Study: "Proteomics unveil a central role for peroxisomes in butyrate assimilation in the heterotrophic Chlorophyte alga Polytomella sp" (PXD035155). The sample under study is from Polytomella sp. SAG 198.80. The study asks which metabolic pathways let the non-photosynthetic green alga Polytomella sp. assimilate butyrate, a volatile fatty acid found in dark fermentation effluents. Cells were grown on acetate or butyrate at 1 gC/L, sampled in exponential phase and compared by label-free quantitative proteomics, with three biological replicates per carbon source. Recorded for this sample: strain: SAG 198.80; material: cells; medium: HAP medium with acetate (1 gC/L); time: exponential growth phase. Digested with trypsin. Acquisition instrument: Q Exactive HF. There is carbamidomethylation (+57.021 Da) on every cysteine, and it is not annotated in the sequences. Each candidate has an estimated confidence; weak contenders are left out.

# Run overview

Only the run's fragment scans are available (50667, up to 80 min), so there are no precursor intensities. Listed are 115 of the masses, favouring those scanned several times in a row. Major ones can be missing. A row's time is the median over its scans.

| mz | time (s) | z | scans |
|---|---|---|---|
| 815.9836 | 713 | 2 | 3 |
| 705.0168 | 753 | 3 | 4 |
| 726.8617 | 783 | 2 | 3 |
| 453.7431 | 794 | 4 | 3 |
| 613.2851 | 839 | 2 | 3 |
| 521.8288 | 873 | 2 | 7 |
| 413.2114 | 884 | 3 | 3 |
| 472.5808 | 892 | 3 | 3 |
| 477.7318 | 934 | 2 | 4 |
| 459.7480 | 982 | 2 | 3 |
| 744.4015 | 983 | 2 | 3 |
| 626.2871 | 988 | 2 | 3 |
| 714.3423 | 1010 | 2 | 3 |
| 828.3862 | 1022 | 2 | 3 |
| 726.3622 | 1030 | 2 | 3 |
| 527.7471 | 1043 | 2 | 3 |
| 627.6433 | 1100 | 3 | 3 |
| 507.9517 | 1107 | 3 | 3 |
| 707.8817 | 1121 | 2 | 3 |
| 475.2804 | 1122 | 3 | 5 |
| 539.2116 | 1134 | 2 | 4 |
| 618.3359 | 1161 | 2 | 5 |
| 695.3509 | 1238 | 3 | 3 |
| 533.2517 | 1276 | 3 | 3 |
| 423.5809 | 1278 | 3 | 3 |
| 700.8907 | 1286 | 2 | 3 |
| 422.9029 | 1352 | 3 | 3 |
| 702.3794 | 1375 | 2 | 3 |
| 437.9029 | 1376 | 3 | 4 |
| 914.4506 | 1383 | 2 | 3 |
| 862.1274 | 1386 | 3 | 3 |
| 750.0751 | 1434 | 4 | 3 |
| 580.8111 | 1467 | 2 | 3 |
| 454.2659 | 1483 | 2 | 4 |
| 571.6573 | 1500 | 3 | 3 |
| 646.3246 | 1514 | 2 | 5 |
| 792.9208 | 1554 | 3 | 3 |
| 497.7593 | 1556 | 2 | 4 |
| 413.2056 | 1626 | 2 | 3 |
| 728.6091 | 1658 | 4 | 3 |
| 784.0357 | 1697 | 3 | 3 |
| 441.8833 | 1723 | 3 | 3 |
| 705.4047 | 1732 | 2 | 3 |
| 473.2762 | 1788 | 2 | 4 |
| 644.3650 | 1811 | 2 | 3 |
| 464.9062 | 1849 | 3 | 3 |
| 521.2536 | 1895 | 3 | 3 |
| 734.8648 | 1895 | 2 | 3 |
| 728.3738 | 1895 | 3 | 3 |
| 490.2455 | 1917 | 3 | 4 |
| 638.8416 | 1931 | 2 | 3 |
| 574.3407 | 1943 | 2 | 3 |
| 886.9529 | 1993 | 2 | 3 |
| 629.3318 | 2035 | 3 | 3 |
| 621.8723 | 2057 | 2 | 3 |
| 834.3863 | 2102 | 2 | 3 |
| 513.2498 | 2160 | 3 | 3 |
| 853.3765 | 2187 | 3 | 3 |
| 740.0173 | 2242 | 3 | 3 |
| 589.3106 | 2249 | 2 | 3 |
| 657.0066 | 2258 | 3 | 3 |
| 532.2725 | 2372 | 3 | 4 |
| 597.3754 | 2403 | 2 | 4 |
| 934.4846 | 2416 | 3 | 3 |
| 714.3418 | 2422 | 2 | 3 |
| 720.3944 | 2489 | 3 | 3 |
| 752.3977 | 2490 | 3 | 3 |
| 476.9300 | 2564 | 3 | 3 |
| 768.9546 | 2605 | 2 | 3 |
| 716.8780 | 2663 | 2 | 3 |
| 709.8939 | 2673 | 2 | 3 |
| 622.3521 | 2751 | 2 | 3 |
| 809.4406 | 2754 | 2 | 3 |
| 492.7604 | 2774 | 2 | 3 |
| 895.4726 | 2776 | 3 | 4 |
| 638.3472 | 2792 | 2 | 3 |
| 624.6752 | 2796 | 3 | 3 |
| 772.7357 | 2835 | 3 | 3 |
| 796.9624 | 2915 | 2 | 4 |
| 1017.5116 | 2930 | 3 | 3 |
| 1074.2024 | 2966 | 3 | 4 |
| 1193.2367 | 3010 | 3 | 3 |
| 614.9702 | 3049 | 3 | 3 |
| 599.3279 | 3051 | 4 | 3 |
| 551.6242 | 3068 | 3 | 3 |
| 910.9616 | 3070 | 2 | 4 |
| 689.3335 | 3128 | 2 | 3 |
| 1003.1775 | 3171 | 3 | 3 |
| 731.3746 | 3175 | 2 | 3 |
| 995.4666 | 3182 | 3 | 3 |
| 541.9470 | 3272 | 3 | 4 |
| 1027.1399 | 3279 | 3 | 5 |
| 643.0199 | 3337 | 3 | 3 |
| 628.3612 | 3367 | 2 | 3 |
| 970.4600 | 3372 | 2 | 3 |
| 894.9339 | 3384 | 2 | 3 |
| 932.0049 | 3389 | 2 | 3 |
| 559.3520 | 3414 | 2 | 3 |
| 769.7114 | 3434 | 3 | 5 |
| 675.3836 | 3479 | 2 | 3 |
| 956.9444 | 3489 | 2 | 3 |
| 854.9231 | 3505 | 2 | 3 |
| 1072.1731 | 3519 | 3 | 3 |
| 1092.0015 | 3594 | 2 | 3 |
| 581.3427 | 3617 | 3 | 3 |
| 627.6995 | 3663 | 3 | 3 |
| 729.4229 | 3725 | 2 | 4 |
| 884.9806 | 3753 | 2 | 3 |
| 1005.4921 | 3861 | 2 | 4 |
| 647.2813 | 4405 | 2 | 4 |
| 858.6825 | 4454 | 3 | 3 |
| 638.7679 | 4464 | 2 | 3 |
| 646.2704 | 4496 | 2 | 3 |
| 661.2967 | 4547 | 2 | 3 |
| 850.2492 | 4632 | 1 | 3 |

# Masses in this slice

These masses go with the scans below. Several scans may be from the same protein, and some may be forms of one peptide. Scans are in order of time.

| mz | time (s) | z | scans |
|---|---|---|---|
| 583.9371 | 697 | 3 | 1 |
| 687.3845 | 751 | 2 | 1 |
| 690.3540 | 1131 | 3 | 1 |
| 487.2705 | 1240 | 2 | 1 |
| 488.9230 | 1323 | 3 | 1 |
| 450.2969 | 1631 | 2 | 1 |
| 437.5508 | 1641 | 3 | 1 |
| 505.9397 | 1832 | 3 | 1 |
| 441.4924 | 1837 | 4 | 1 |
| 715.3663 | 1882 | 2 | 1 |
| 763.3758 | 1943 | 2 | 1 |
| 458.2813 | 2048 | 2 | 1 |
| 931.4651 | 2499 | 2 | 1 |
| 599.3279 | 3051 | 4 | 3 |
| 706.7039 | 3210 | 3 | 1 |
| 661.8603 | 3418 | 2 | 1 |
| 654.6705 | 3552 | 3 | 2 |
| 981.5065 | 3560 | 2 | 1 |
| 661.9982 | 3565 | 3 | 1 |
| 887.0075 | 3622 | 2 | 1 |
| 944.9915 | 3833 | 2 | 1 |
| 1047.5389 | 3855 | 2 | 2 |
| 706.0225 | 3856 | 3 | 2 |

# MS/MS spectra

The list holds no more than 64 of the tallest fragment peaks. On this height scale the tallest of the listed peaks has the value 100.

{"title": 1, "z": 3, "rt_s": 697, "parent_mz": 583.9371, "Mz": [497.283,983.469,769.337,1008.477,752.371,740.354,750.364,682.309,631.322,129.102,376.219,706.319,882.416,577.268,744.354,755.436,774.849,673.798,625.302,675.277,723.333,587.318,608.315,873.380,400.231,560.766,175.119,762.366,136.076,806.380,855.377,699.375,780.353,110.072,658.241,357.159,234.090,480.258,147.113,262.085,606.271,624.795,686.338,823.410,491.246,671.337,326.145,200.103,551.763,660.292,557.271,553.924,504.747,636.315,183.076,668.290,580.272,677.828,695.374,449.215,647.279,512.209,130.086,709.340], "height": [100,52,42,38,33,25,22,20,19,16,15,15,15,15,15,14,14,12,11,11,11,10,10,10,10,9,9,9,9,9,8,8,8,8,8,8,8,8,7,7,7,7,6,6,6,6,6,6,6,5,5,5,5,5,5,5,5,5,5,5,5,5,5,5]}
Annotation: 147.113 y1, 376.219 y4, 491.246 y5, 606.271 y6, 769.337 y7, 882.416 y8, 983.469 y9, 560.766 y10^2, 624.795 y12^2, 682.309 y13^2, 774.849 y16^2, 200.103 b2, 129.102 y1-H2O, 130.086 y1-NH3, 551.763 y10-H2O^2, 580.272 y11-H2O^2, 673.798 y13-NH3^2, 183.076 b2-NH3, 577.268 precursor-H2O^3, 110.072 immonium H, 136.076 immonium Y, 625.302 y12^2 iso1
Sequences that fit:
  AQGGAN[+0.9840]AGHTIYDDAGTK selected as M+2, 90%
Protein: Adenylosuccinate synthetase (PPAR00522_LOCUS1097, A0A7S0UPU2, Polytomella parva)

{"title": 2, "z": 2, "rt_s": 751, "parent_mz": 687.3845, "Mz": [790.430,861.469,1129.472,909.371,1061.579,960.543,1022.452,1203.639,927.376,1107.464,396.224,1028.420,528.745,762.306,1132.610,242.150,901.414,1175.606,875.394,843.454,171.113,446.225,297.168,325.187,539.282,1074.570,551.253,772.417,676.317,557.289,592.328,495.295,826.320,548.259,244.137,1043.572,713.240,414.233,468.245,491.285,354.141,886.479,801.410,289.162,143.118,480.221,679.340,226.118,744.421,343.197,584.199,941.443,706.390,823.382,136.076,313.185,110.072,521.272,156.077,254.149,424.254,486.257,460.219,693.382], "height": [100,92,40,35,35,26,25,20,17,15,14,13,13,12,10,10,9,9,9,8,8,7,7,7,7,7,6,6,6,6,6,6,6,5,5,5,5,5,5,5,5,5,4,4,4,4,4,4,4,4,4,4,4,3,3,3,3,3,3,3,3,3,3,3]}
Annotation: 491.285 y5, 592.328 y6, 693.382 y7, 790.430 y8, 861.469 y9, 960.543 y10, 1061.579 y11, 1132.610 y12, 1203.639 y13, 171.113 b2, 242.150 b3, 313.185 b4, 414.233 b5, 772.417 y8-H2O, 843.454 y9-H2O, 1043.572 y11-H2O, 396.224 b5-H2O, 495.295 b6-H2O, 143.118 a2, 343.197 internal VAAT, 486.257 internal PTTSV, 557.289 internal PTTSVA
Sequences that fit:
  AVAATVAPTTSVASK, 99%
Protein: Peroxisomal membrane protein PEX14 (PPAR00522_LOCUS12217, A0A7S0V2V5, Polytomella parva)

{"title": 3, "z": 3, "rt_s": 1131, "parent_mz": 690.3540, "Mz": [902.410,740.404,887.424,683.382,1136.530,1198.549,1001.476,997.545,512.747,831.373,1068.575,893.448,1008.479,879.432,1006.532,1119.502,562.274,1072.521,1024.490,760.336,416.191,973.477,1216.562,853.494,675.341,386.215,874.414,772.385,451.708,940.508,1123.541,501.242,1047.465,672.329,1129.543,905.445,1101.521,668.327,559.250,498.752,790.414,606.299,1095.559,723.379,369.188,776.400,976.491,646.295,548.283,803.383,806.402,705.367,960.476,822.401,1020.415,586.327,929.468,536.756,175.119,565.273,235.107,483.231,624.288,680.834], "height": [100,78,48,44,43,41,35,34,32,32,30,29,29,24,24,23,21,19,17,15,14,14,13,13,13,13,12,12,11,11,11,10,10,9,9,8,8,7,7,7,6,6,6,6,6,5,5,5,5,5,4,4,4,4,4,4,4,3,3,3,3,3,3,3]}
Annotation: 175.119 y1, 386.215 y3, 586.327 y5, 683.382 y6, 740.404 y7, 853.494 y8, 940.508 y9, 997.545 y10, 1068.575 y11, 483.231 b4, 646.295 b5, 760.336 b6, 831.373 b7, 416.191 b7^2, 902.410 b8, 451.708 b8^2, 1001.476 b9, 501.242 b9^2, 1072.521 b10, 536.756 b10^2, 1129.543 b11, 565.273 b11^2, 1216.562 b12, 369.188 y3-NH3, 723.379 y7-NH3, 1198.549 b12-H2O, 803.383 a7, 874.414 a8, 973.477 a9
Sequences that fit:
  RPNDYNAAVAGSLGPTVPNR, 99%
Protein: Splicing factor U2af large subunit (PPAR00522_LOCUS7038, A0A7S0USS5, Polytomella parva)
Likely interfering peptide: LQQEGFLSEGNR (2+), giving 675.341 y6, 879.432 y8, 1008.479 y9, 1136.530 y10

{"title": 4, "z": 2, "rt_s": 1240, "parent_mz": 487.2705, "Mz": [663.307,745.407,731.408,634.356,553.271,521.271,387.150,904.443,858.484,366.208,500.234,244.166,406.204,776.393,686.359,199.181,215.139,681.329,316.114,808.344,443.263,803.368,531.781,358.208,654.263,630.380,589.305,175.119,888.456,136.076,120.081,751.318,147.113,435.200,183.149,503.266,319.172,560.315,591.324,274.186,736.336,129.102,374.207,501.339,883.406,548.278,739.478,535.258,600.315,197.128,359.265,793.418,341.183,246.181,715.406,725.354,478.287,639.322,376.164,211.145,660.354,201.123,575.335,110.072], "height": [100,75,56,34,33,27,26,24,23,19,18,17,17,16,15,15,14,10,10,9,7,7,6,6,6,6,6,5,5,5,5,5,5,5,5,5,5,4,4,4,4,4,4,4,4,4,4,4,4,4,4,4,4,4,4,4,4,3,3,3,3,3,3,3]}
Annotation: 147.113 y1, 244.166 y2, 358.208 y3, 521.271 y4, 634.356 y5, 731.408 y6, 366.208 y6^2, 129.102 y1-H2O, 341.183 y3-NH3, 215.139 a2, 374.207 internal PLY, 136.076 immonium Y
Sequences that fit:
  ELPLYNPK, 99%
Protein: Large ribosomal subunit protein uL4m (PPAR00522_LOCUS1168, A0A7S0UN74, Polytomella parva)
Likely interfering peptide: YRDIDLQFSGSR (3+), giving 175.119 y1, 319.172 y3, 406.204 y4, 435.200 b3, 548.278 b4, 553.271 y5, 663.307 b5, 681.329 y6, 776.393 b6

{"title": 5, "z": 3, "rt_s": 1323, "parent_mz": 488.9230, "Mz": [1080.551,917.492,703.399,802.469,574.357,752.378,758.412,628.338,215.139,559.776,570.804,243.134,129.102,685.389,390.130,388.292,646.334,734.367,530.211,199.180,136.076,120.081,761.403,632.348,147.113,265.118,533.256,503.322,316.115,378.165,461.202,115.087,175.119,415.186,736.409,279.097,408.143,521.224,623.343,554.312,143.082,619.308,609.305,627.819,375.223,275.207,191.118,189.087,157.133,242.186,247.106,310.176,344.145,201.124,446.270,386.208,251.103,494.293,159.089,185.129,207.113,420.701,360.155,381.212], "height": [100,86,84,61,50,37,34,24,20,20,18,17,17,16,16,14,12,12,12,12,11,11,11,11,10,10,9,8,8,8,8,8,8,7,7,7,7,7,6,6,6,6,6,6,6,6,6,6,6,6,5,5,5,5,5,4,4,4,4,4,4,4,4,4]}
Annotation: 147.113 y1, 275.207 y2, 388.292 y3, 503.322 y4, 574.357 y5, 703.399 y6, 802.469 y7, 917.492 y8, 1080.551 y9, 143.082 b2, 129.102 y1-H2O, 685.389 y6-H2O, 115.087 a2, 157.133 internal AL-CO, 185.129 internal AL, 215.139 internal LE-CO, 242.186 internal IK, 243.134 internal LE, 251.103 internal YD-CO, 279.097 internal YD, 316.115 internal EAD, 344.145 internal DVE, 378.165 internal YDV, 390.130 internal EYD-H2O, 408.143 internal EYD, 521.224 internal LEYD, 136.076 immonium Y
Sequences that fit:
  AALEYDVEADIKK, 99%
Protein: Adenylosuccinate synthetase (PPAR00522_LOCUS1097, A0A7S0UPU2, Polytomella parva)

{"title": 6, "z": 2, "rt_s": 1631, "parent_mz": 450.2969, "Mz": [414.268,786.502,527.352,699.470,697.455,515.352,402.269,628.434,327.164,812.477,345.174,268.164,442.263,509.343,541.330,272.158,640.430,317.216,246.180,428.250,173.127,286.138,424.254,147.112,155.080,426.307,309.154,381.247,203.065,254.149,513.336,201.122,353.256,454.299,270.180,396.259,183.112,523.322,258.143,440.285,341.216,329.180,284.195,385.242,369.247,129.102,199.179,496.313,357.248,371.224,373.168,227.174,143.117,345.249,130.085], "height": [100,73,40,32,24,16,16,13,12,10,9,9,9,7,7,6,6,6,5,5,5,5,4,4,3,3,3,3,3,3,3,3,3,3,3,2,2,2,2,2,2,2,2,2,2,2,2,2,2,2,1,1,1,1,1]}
Annotation: 147.112 y1, 246.180 y2, 345.249 y3, 402.269 y4, 515.352 y5, 628.434 y6, 699.470 y7, 786.502 y8, 201.122 b2, 272.158 b3, 385.242 b4, 129.102 y1-H2O, 130.085 y1-NH3, 183.112 b2-H2O, 254.149 b3-H2O, 173.127 a2, 357.248 a4, 270.180 internal IGV, 284.195 internal LIG, 369.247 internal IGVV
Sequences that fit:
  ISALIGVVK, 99%
Protein: Adenylosuccinate synthetase (PPAR00522_LOCUS1097, A0A7S0UPU2, Polytomella parva)

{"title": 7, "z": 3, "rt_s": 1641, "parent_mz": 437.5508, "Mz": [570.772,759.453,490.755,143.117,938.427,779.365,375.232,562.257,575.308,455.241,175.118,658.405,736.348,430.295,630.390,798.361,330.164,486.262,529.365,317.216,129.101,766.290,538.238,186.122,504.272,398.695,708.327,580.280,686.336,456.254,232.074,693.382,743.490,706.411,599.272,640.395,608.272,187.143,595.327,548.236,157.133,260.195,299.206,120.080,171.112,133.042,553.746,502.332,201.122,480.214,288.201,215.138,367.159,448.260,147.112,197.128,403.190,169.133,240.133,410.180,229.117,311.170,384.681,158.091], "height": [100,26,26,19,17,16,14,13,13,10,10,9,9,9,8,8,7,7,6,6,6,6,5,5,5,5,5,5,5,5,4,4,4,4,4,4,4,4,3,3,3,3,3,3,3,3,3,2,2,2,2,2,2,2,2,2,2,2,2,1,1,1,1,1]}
Annotation: no ion series assigned
Sequences that fit: unassigned

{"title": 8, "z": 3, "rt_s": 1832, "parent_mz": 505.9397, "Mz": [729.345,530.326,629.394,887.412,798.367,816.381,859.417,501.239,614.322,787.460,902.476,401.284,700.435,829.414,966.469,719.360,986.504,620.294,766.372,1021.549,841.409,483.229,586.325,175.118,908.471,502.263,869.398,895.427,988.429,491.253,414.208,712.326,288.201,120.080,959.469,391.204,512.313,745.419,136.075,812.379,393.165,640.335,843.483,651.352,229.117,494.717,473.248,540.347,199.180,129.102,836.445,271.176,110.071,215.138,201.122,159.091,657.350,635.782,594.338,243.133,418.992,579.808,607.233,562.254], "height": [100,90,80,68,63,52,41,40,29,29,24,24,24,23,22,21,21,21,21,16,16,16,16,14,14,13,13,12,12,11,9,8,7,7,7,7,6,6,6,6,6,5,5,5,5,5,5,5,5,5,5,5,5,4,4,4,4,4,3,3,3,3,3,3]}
Annotation: 175.118 y1, 288.201 y2, 401.284 y3, 530.326 y4, 629.394 y5, 700.435 y6, 787.460 y7, 414.208 b3, 501.239 b4, 614.322 b5, 729.345 b6, 816.381 b7, 887.412 b8, 271.176 y2-NH3, 512.313 y4-H2O, 483.229 b4-H2O, 712.326 b6-NH3, 798.367 b7-H2O, 869.398 b8-H2O, 586.325 a5, 859.417 a8, 201.122 internal SL, 215.138 internal EL-CO, 229.117 internal LD, 243.133 internal EL
Sequences that fit:
  RQESLDSAVELLR, 99%
Protein: Large ribosomal subunit protein uL4m (PPAR00522_LOCUS1168, A0A7S0UN74, Polytomella parva)

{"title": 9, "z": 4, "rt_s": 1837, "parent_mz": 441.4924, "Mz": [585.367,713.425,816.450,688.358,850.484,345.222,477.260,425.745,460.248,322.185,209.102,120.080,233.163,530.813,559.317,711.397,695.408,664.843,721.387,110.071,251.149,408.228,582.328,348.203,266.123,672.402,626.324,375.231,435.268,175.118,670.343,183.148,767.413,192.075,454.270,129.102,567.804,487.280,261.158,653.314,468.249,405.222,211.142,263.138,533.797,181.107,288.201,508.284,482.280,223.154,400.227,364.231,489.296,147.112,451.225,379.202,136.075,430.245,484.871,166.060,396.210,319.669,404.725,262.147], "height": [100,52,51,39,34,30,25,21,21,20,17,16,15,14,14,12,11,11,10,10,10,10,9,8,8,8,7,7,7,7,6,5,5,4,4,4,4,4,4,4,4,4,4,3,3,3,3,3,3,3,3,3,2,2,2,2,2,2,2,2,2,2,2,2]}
Annotation: 175.118 y1, 288.201 y2, 345.222 y3, 460.248 y4, 559.317 y5, 688.358 y6, 816.450 y7, 477.260 y8^2, 533.797 y9^2, 664.843 y11^2, 721.387 y12^2, 209.102 b2, 322.185 b3, 435.268 b4, 670.343 y6-H2O, 468.249 y8-H2O^2, 181.107 a2, 223.154 internal HL-CO, 233.163 internal LF-CO, 251.149 internal HL, 261.158 internal LF, 364.231 internal HLL, 508.284 internal LHKE, 110.071 immonium H, 120.080 immonium F
Sequences that fit:
  AHLLFDLHKEVDGLR, 99%
Protein: Adenylosuccinate synthetase (PPAR00522_LOCUS1097, A0A7S0UPU2, Polytomella parva)

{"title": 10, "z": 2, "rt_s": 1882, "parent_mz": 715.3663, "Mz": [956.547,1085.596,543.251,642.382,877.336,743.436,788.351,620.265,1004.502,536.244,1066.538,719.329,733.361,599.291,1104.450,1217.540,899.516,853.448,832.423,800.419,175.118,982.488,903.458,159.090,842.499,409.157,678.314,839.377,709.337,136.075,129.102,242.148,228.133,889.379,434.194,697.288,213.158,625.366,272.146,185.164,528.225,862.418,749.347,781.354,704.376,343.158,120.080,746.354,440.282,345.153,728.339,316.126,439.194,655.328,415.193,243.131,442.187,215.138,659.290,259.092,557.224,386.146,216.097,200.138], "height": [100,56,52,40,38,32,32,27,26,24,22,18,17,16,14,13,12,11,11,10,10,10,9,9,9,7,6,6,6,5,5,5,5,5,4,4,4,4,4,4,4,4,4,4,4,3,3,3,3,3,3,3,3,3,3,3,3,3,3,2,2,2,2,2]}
Annotation: 175.118 y1, 642.382 y6, 743.436 y7, 842.499 y8, 899.516 y9, 956.547 y10, 1085.596 y11, 345.153 b3, 788.351 b8, 625.366 y6-NH3, 316.126 internal WE, 343.158 internal EGGV, 159.090 immonium W
Sequences that fit:
  SAWEGGVTPGSIIR, 95%
Protein: AB hydrolase-1 domain-containing protein (PPAR00522_LOCUS17163, A0A7S0VE12, Polytomella parva)

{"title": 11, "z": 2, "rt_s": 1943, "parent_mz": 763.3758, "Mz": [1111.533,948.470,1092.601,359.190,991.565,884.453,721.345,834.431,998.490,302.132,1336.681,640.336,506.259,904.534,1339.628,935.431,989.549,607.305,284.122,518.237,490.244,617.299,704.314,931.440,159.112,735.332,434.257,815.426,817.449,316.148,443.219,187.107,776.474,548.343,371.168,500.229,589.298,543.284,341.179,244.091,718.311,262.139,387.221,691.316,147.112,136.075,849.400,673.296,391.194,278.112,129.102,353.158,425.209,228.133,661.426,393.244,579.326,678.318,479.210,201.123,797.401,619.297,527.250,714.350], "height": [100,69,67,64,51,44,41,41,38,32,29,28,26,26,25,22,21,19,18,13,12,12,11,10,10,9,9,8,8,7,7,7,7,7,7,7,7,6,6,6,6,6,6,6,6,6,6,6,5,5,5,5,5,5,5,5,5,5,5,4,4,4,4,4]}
Annotation: 147.112 y1, 262.139 y2, 359.190 y3, 506.259 y4, 607.305 y5, 721.345 y6, 834.431 y7, 948.470 y8, 1111.533 y9, 187.107 b2, 302.132 b3, 129.102 y1-H2O, 341.179 y3-H2O, 589.298 y5-H2O, 704.314 y6-NH3, 931.440 y8-NH3, 284.122 b3-H2O, 159.112 a2, 228.133 internal NL, 278.112 internal YN, 316.148 internal SDL, 391.194 internal LYN, 443.219 internal NLNT, 479.210 internal SDLY, 136.075 immonium Y
Sequences that fit:
  VSDLYNLNTFPDK, 99%
Protein: Adenylosuccinate synthetase (PPAR00522_LOCUS1097, A0A7S0UPU2, Polytomella parva)

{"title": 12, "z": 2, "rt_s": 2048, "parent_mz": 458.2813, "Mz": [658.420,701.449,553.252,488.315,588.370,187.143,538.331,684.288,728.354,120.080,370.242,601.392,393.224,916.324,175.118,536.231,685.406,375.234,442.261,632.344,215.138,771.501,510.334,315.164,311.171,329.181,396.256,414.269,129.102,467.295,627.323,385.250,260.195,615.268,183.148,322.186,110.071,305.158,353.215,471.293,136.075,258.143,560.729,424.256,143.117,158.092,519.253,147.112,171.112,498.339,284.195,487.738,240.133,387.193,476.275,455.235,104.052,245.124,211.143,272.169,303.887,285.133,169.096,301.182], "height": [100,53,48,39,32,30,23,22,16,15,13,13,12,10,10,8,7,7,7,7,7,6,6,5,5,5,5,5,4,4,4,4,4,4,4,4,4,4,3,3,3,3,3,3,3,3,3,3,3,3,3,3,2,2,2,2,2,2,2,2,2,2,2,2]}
Annotation: 175.118 y1, 375.234 y3, 488.315 y4, 658.420 y6, 771.501 y7, 258.143 b3, 315.164 b4, 158.092 y1-NH3, 245.124 y2-NH3, 471.293 y4-NH3, 240.133 b3-H2O, 284.195 internal LGI
Sequences that fit:
  SGLGILLSR, 99%
Protein: AB hydrolase-1 domain-containing protein (PPAR00522_LOCUS17163, A0A7S0VE12, Polytomella parva)
Likely interfering peptide: KGIAPAFMCAFR (3+), giving 322.186 y2, 370.242 b4, 393.224 y3, 467.295 b5, 538.331 b6, 553.252 y4, 684.288 y5

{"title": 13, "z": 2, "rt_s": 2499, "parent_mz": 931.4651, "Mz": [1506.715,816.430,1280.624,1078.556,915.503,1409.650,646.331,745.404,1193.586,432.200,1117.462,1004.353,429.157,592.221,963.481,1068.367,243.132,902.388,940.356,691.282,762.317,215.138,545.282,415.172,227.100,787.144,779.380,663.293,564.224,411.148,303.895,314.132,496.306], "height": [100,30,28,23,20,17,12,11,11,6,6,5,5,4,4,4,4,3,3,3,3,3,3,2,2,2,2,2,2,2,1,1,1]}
Annotation: 432.200 y3, 545.282 y4, 646.331 y5, 745.404 y6, 816.430 y7, 915.503 y8, 1078.556 y9, 1193.586 y10, 1280.624 y11, 1409.650 y12, 1506.715 y13, 243.132 b2, 415.172 y3-NH3, 215.138 a2, 227.100 internal PE, 314.132 internal PES, 429.157 internal PESD, 592.221 internal PESDY
Sequences that fit:
  ELLPESDYVAVTLPCR, 99%
Protein: Uncharacterized protein (PPAR00522_LOCUS13885, A0A6U0WEY4, Polytomella parva)

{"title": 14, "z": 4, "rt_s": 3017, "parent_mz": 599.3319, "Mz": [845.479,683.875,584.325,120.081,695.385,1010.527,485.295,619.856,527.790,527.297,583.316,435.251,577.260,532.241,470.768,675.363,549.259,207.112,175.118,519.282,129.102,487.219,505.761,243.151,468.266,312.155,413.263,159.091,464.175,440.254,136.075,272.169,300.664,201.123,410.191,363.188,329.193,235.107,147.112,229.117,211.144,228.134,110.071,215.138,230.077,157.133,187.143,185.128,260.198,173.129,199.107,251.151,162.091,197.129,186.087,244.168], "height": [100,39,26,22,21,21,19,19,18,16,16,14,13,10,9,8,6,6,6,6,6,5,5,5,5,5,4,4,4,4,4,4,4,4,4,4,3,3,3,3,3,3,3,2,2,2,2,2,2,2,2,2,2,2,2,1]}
Annotation: 175.118 y1, 272.169 y2, 485.295 y4, 243.151 y4^2, 527.297 y10^2, 683.875 y13^2, 845.479 y16^2, 235.107 b2, 464.175 b4, 577.260 b5, 468.266 y4-NH3, 695.385 y6-NH3, 675.363 y13-NH3^2, 207.112 a2, 157.133 internal AL-CO, 185.128 internal AL, 186.087 internal NA, 211.144 internal PI, 228.134 internal NI, 230.077 internal DN, 120.081 immonium F
Sequences that fit:
  FSDNIKPILEALNAGVLNGRPR, 90%
Protein: Uncharacterized protein (PPAR00522_LOCUS13885, A0A6U0WEY4, Polytomella parva)

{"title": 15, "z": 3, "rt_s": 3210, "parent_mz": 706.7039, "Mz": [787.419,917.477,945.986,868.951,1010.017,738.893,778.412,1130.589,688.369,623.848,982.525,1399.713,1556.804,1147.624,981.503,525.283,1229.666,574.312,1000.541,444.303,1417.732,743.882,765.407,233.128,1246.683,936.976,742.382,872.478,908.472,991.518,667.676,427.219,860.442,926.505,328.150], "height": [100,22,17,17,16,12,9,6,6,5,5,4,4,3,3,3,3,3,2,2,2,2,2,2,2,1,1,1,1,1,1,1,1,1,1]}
Annotation: 444.303 y3, 688.369 y5, 1147.624 y10, 574.312 y10^2, 1246.683 y11, 623.848 y11^2, 738.893 y13^2, 787.419 y14^2, 868.951 y15^2, 917.477 y16^2, 945.986 y17^2, 981.503 y18^2, 1010.017 y19^2, 742.382 y6-NH3, 926.505 y8-NH3, 1130.589 y10-NH3, 1229.666 y11-NH3, 1556.804 y14-NH3, 778.412 y14-H2O^2, 860.442 y15-NH3^2, 908.472 y16-H2O^2, 936.976 y17-H2O^2, 328.150 internal PTE, 427.219 internal PTEV
Sequences that fit:
  VGAGPYPTEVFGALAEDLRR, 99%
Protein: Adenylosuccinate synthetase (PPAR00522_LOCUS1097, A0A7S0UPU2, Polytomella parva)

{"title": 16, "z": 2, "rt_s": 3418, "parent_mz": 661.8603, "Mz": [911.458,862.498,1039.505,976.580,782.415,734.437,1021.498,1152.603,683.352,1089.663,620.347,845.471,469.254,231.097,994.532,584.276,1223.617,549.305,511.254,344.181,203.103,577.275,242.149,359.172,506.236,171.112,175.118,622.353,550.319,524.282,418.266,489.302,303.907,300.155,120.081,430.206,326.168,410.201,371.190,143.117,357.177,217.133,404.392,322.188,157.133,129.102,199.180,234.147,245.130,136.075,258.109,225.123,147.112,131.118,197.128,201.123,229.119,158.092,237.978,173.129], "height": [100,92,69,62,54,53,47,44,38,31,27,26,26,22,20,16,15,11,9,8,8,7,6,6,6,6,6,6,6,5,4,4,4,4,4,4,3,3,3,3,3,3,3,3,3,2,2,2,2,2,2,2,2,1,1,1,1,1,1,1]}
Annotation: 175.118 y1, 322.188 y2, 469.254 y3, 584.276 y4, 683.352 y5, 782.415 y6, 911.458 y7, 1039.505 y8, 1152.603 y9, 171.112 b2, 158.092 y1-NH3, 1021.498 y8-H2O, 511.254 y8-H2O^2, 622.353 b6-H2O, 143.117 a2, 201.123 internal EV-CO, 229.119 internal EV, 242.149 internal LQ, 258.109 internal QE, 357.177 internal QEV, 371.190 internal LQE, 120.081 immonium F
Sequences that fit:
  VALQEVVDFFR, 99%
Protein: ATPase AAA-type core domain-containing protein (PPAR00522_LOCUS9894, A0A7S0V029, Polytomella parva)

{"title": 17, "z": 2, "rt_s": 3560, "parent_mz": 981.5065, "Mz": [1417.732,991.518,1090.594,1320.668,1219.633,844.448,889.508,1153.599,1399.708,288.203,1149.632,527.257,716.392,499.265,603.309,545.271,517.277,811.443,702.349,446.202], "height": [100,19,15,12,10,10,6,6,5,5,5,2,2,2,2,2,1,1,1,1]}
Compared with scan 15, the neutral mass is about 156.09 Da lighter. Shifted by that mass: that scan's y3 to 288.203 (y2 here), y10 to 991.518 (y9 here), y11 to 1090.594 (y10 here).
Annotation: 288.203 y2, 603.309 y5, 716.392 y6, 844.448 y8, 991.518 y9, 1090.594 y10, 1219.633 y11, 1320.668 y12, 1417.732 y13, 545.271 b6, 1399.708 y13-H2O, 527.257 b6-H2O, 517.277 a6
Sequences that fit:
  VGAGPYPTEVFGALAEDLR, 99%
Protein: Adenylosuccinate synthetase (PPAR00522_LOCUS1097, A0A7S0UPU2, Polytomella parva)

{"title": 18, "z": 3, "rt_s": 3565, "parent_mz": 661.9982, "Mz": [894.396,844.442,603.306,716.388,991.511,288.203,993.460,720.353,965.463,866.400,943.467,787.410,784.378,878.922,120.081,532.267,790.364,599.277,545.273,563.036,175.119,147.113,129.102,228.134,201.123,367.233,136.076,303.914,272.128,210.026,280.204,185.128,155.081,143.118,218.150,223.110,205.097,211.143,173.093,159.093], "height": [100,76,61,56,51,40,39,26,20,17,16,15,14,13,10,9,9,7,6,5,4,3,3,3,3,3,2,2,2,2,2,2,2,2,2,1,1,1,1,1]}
Against scan 17, this peptide measures about 21.97 Da heavier. Shared peaks include scan 17's b6, y2, y5, y6, y8 and y9.
Annotation: 175.119 y1, 288.203 y2, 532.267 y4, 603.306 y5, 716.388 y6, 844.442 y8, 991.511 y9, 720.353 y13^2, 878.922 y16^2, 228.134 b3, 545.273 b6, 894.396 b9, 993.460 b10, 129.102 a2, 866.400 a9, 965.463 a10, 155.081 internal GP, 185.128 internal AL, 205.097 internal FG, 120.081 immonium F, 136.076 immonium Y
Sequences that fit:
  VGAGPYPTEVFGALAEDLR plus a sodium ion in place of a proton (+21.982 Da), site not determined, 90%
Protein: Adenylosuccinate synthetase (PPAR00522_LOCUS1097, A0A7S0UPU2, Polytomella parva)

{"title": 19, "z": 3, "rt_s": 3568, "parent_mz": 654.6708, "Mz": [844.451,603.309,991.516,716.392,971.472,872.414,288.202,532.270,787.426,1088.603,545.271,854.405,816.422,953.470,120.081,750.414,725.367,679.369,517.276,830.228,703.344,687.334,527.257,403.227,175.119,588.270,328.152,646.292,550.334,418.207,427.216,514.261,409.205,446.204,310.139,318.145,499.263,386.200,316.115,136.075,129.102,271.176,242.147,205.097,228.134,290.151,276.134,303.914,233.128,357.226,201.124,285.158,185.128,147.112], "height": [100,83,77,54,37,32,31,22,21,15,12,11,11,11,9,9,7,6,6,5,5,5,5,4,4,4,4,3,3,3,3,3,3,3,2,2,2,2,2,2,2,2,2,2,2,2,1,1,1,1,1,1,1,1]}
The same neutral mass as scan 17, in a different charge state and at about the same time. Shared peaks include scan 17's b6, y2, y5, y6, y8 and y9.
Annotation: 175.119 y1, 288.202 y2, 403.227 y3, 532.270 y4, 603.309 y5, 716.392 y6, 787.426 y7, 844.451 y8, 991.516 y9, 228.134 b3, 285.158 b4, 545.271 b6, 872.414 b9, 971.472 b10, 271.176 y2-NH3, 386.200 y3-NH3, 514.261 y4-H2O, 527.257 b6-H2O, 725.367 b8-H2O, 854.405 b9-H2O, 953.470 b10-H2O, 129.102 a2, 517.276 a6, 185.128 internal AL, 205.097 internal FG, 242.147 internal GAL, 276.134 internal FGA, 310.139 internal PTE-H2O, 316.115 internal AED, 318.145 internal GPY, 328.152 internal PTE, 427.216 internal PTEV, 588.270 internal PYPTE, 687.334 internal PYPTEV, 120.081 immonium F, 136.075 immonium Y
Sequences that fit:
  VGAGPYPTEVFGALAEDLR, 99%
Protein: Adenylosuccinate synthetase (PPAR00522_LOCUS1097, A0A7S0UPU2, Polytomella parva)

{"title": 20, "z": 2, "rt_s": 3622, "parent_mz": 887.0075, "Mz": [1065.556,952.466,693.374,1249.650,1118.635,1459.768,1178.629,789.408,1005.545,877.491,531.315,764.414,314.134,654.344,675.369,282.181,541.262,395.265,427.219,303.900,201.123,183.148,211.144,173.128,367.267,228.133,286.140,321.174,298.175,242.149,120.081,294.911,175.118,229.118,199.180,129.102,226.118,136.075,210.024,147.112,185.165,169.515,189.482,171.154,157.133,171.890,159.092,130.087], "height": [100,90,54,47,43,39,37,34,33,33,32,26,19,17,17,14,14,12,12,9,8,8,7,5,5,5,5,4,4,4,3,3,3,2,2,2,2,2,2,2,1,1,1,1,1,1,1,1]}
Annotation: 147.112 y1, 321.174 y3, 531.315 y5, 675.369 y7, 789.408 y8, 952.466 y9, 1065.556 y10, 1178.629 y11, 201.123 b2, 129.102 y1-H2O, 130.087 y1-NH3, 173.128 a2, 183.148 internal LP-CO, 211.144 internal LP, 282.181 internal PIA, 298.175 internal SPL, 395.265 internal LPIA, 136.075 immonium Y
Sequences that fit:
  SLLPIALLYNGSPLSSK, 99%
Protein: Uncharacterized protein (PPAR00522_LOCUS13885, A0A6U0WEY4, Polytomella parva)

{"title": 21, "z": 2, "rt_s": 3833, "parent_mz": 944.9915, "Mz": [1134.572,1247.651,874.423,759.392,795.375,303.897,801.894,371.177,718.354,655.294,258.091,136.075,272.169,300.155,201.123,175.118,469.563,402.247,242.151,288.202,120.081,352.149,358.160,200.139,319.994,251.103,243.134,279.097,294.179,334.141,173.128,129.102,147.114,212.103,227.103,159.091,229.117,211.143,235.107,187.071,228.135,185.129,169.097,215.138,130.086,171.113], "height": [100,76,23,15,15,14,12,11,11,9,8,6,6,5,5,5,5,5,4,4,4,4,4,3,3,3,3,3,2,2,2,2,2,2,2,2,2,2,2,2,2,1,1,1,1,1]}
Annotation: 175.118 y1, 402.247 y4, 759.392 y7, 874.423 y8, 1134.572 y10, 1247.651 y11, 201.123 b2, 173.128 a2, 169.097 internal AP, 171.113 internal AV, 185.129 internal LA, 187.071 internal DA, 215.138 internal EL-CO, 228.135 internal AVG, 229.117 internal ID, 243.134 internal EL, 258.091 internal PC, 300.155 internal LDA, 358.160 internal IDE, 120.081 immonium F
Sequences that fit:
  SLAPCIIFIDELDAVGR, 90%
Protein: ATPase AAA-type core domain-containing protein (PPAR00522_LOCUS9894, A0A7S0V029, Polytomella parva)

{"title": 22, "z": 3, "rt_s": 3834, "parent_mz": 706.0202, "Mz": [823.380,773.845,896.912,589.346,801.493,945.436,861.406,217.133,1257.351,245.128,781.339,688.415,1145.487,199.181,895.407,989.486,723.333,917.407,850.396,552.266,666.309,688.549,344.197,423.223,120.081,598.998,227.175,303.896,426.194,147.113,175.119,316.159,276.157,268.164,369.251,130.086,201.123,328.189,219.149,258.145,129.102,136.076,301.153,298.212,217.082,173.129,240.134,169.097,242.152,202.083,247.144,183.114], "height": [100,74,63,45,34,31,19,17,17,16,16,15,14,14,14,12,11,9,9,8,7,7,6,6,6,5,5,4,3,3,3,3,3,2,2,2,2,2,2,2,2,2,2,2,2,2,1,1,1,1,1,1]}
Annotation: 147.113 y1, 276.157 y2, 423.223 y3, 552.266 y4, 781.339 y6, 773.845 y13^2, 823.380 y14^2, 896.912 y15^2, 945.436 y16^2, 227.175 b2, 129.102 y1-H2O, 130.086 y1-NH3, 258.145 y2-H2O, 989.486 y8-H2O, 199.181 a2, 173.129 internal VT-CO, 183.114 internal VT-H2O, 201.123 internal VT, 217.133 internal PF-CO, 219.149 internal FV-CO, 245.128 internal PF, 247.144 internal FV, 328.189 internal VDL, 344.197 internal PFV, 120.081 immonium F
Sequences that fit:
  LLPFVTDSVDLINDEFEK, carrying a sodium ion in place of a proton (+21.982 Da) at an undetermined site, 90%
Protein: Adenylosuccinate synthetase (PPAR00522_LOCUS1097, A0A7S0UPU2, Polytomella parva)

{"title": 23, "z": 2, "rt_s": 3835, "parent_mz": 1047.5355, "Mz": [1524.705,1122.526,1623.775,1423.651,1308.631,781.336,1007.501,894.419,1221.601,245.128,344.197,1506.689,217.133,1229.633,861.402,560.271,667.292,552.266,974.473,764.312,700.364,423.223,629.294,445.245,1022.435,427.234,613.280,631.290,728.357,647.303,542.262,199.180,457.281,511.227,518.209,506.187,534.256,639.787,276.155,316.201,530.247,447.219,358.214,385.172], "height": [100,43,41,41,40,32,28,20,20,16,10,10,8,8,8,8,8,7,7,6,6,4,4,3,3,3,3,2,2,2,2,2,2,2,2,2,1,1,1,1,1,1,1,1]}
Compared with scan 22, this peptide measures about 21.98 Da lighter. The peaks in common include that scan's y2, y3, y4 and y6.
Annotation: 276.155 y2, 423.223 y3, 552.266 y4, 667.292 y5, 781.336 y6, 894.419 y7, 1007.501 y8, 1122.526 y9, 1221.601 y10, 1308.631 y11, 1423.651 y12, 1524.705 y13, 1623.775 y14, 534.256 y4-H2O, 764.312 y6-NH3, 1506.689 y13-H2O, 199.180 a2, 217.133 internal PF-CO, 245.128 internal PF, 344.197 internal PFV, 358.214 internal LPF, 445.245 internal PFVT, 457.281 internal LPFV, 506.187 internal NDEF, 560.271 internal PFVTD, 647.303 internal PFVTDS
Sequences that fit:
  LLPFVTDSVDLINDEFEK, 99%
Protein: Adenylosuccinate synthetase (PPAR00522_LOCUS1097, A0A7S0UPU2, Polytomella parva)

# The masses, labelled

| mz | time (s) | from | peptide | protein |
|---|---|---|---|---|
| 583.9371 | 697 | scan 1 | AQGGAN[+0.9840]AGHTIYDDAGTK selected as M+2 | Adenylosuccinate synthetase (A0A7S0UPU2) |
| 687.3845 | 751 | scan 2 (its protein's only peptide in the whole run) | AVAATVAPTTSVASK | Peroxisomal membrane protein PEX14 (A0A7S0V2V5) (rests on one peptide) |
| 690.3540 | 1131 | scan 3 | RPNDYNAAVAGSLGPTVPNR | Splicing factor U2af large subunit (A0A7S0USS5) |
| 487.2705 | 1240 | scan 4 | ELPLYNPK | Large ribosomal subunit protein uL4m (A0A7S0UN74) |
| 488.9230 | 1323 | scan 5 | AALEYDVEADIKK | Adenylosuccinate synthetase (A0A7S0UPU2) |
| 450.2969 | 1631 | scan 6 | ISALIGVVK | Adenylosuccinate synthetase (A0A7S0UPU2) |
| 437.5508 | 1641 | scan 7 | unknown | - |
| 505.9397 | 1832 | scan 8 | RQESLDSAVELLR | Large ribosomal subunit protein uL4m (A0A7S0UN74) |
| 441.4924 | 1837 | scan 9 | AHLLFDLHKEVDGLR | Adenylosuccinate synthetase (A0A7S0UPU2) |
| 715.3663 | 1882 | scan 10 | SAWEGGVTPGSIIR | AB hydrolase-1 domain-containing protein (A0A7S0VE12) |
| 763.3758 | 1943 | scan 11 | VSDLYNLNTFPDK | Adenylosuccinate synthetase (A0A7S0UPU2) |
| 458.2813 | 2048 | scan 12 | SGLGILLSR | AB hydrolase-1 domain-containing protein (A0A7S0VE12) |
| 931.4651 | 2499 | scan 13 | ELLPESDYVAVTLPCR | Uncharacterized protein (A0A6U0WEY4) |
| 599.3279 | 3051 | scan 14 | FSDNIKPILEALNAGVLNGRPR | Uncharacterized protein (A0A6U0WEY4) |
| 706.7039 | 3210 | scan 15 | VGAGPYPTEVFGALAEDLRR | Adenylosuccinate synthetase (A0A7S0UPU2) |
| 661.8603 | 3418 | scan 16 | VALQEVVDFFR | ATPase AAA-type core domain-containing protein (A0A7S0V029) |
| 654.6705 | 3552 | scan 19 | VGAGPYPTEVFGALAEDLR | Adenylosuccinate synthetase (A0A7S0UPU2) |
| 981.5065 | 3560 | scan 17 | VGAGPYPTEVFGALAEDLR | Adenylosuccinate synthetase (A0A7S0UPU2) |
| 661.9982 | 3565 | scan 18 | VGAGPYPTEVFGALAEDLR, carrying a sodium ion in place of a proton (+21.982 Da) at an undetermined site | Adenylosuccinate synthetase (A0A7S0UPU2) |
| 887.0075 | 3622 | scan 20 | SLLPIALLYNGSPLSSK | Uncharacterized protein (A0A6U0WEY4) |
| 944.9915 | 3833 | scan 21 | SLAPCIIFIDELDAVGR | ATPase AAA-type core domain-containing protein (A0A7S0V029) |
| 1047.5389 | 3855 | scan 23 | LLPFVTDSVDLINDEFEK | Adenylosuccinate synthetase (A0A7S0UPU2) |
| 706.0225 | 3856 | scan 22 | LLPFVTDSVDLINDEFEK, carrying a sodium ion in place of a proton (+21.982 Da) at an undetermined site | Adenylosuccinate synthetase (A0A7S0UPU2) |

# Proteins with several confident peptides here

- Scans 1, 5, 6, 9, 11, 15, 17, 18, 19, 22 and 23: 8 peptides of Adenylosuccinate synthetase (PPAR00522_LOCUS1097, A0A7S0UPU2, Polytomella parva). These scans cover residues 81-98, 152-166, 199-211, 225-237, 245-262, 307-315 and 321-340 of its 345 residues.
- Scans 4 and 8: 2 peptides of Large ribosomal subunit protein uL4m (PPAR00522_LOCUS1168, A0A7S0UN74, Polytomella parva). These scans cover residues 95-102 and 323-335 of its 338 residues.
- Scans 10 and 12: 2 peptides of AB hydrolase-1 domain-containing protein (PPAR00522_LOCUS17163, A0A7S0VE12, Polytomella parva). These scans cover residues 182-190 and 362-375 of its 631 residues.
- Scans 13, 14 and 20: 3 peptides of Uncharacterized protein (PPAR00522_LOCUS13885, A0A6U0WEY4, Polytomella parva). These scans cover residues 53-68, 110-131 and 153-169 of its 235 residues.
- Scans 16 and 21: 2 peptides of ATPase AAA-type core domain-containing protein (PPAR00522_LOCUS9894, A0A7S0V029, Polytomella parva). These scans cover residues 119-129 and 199-215 of its 239 residues.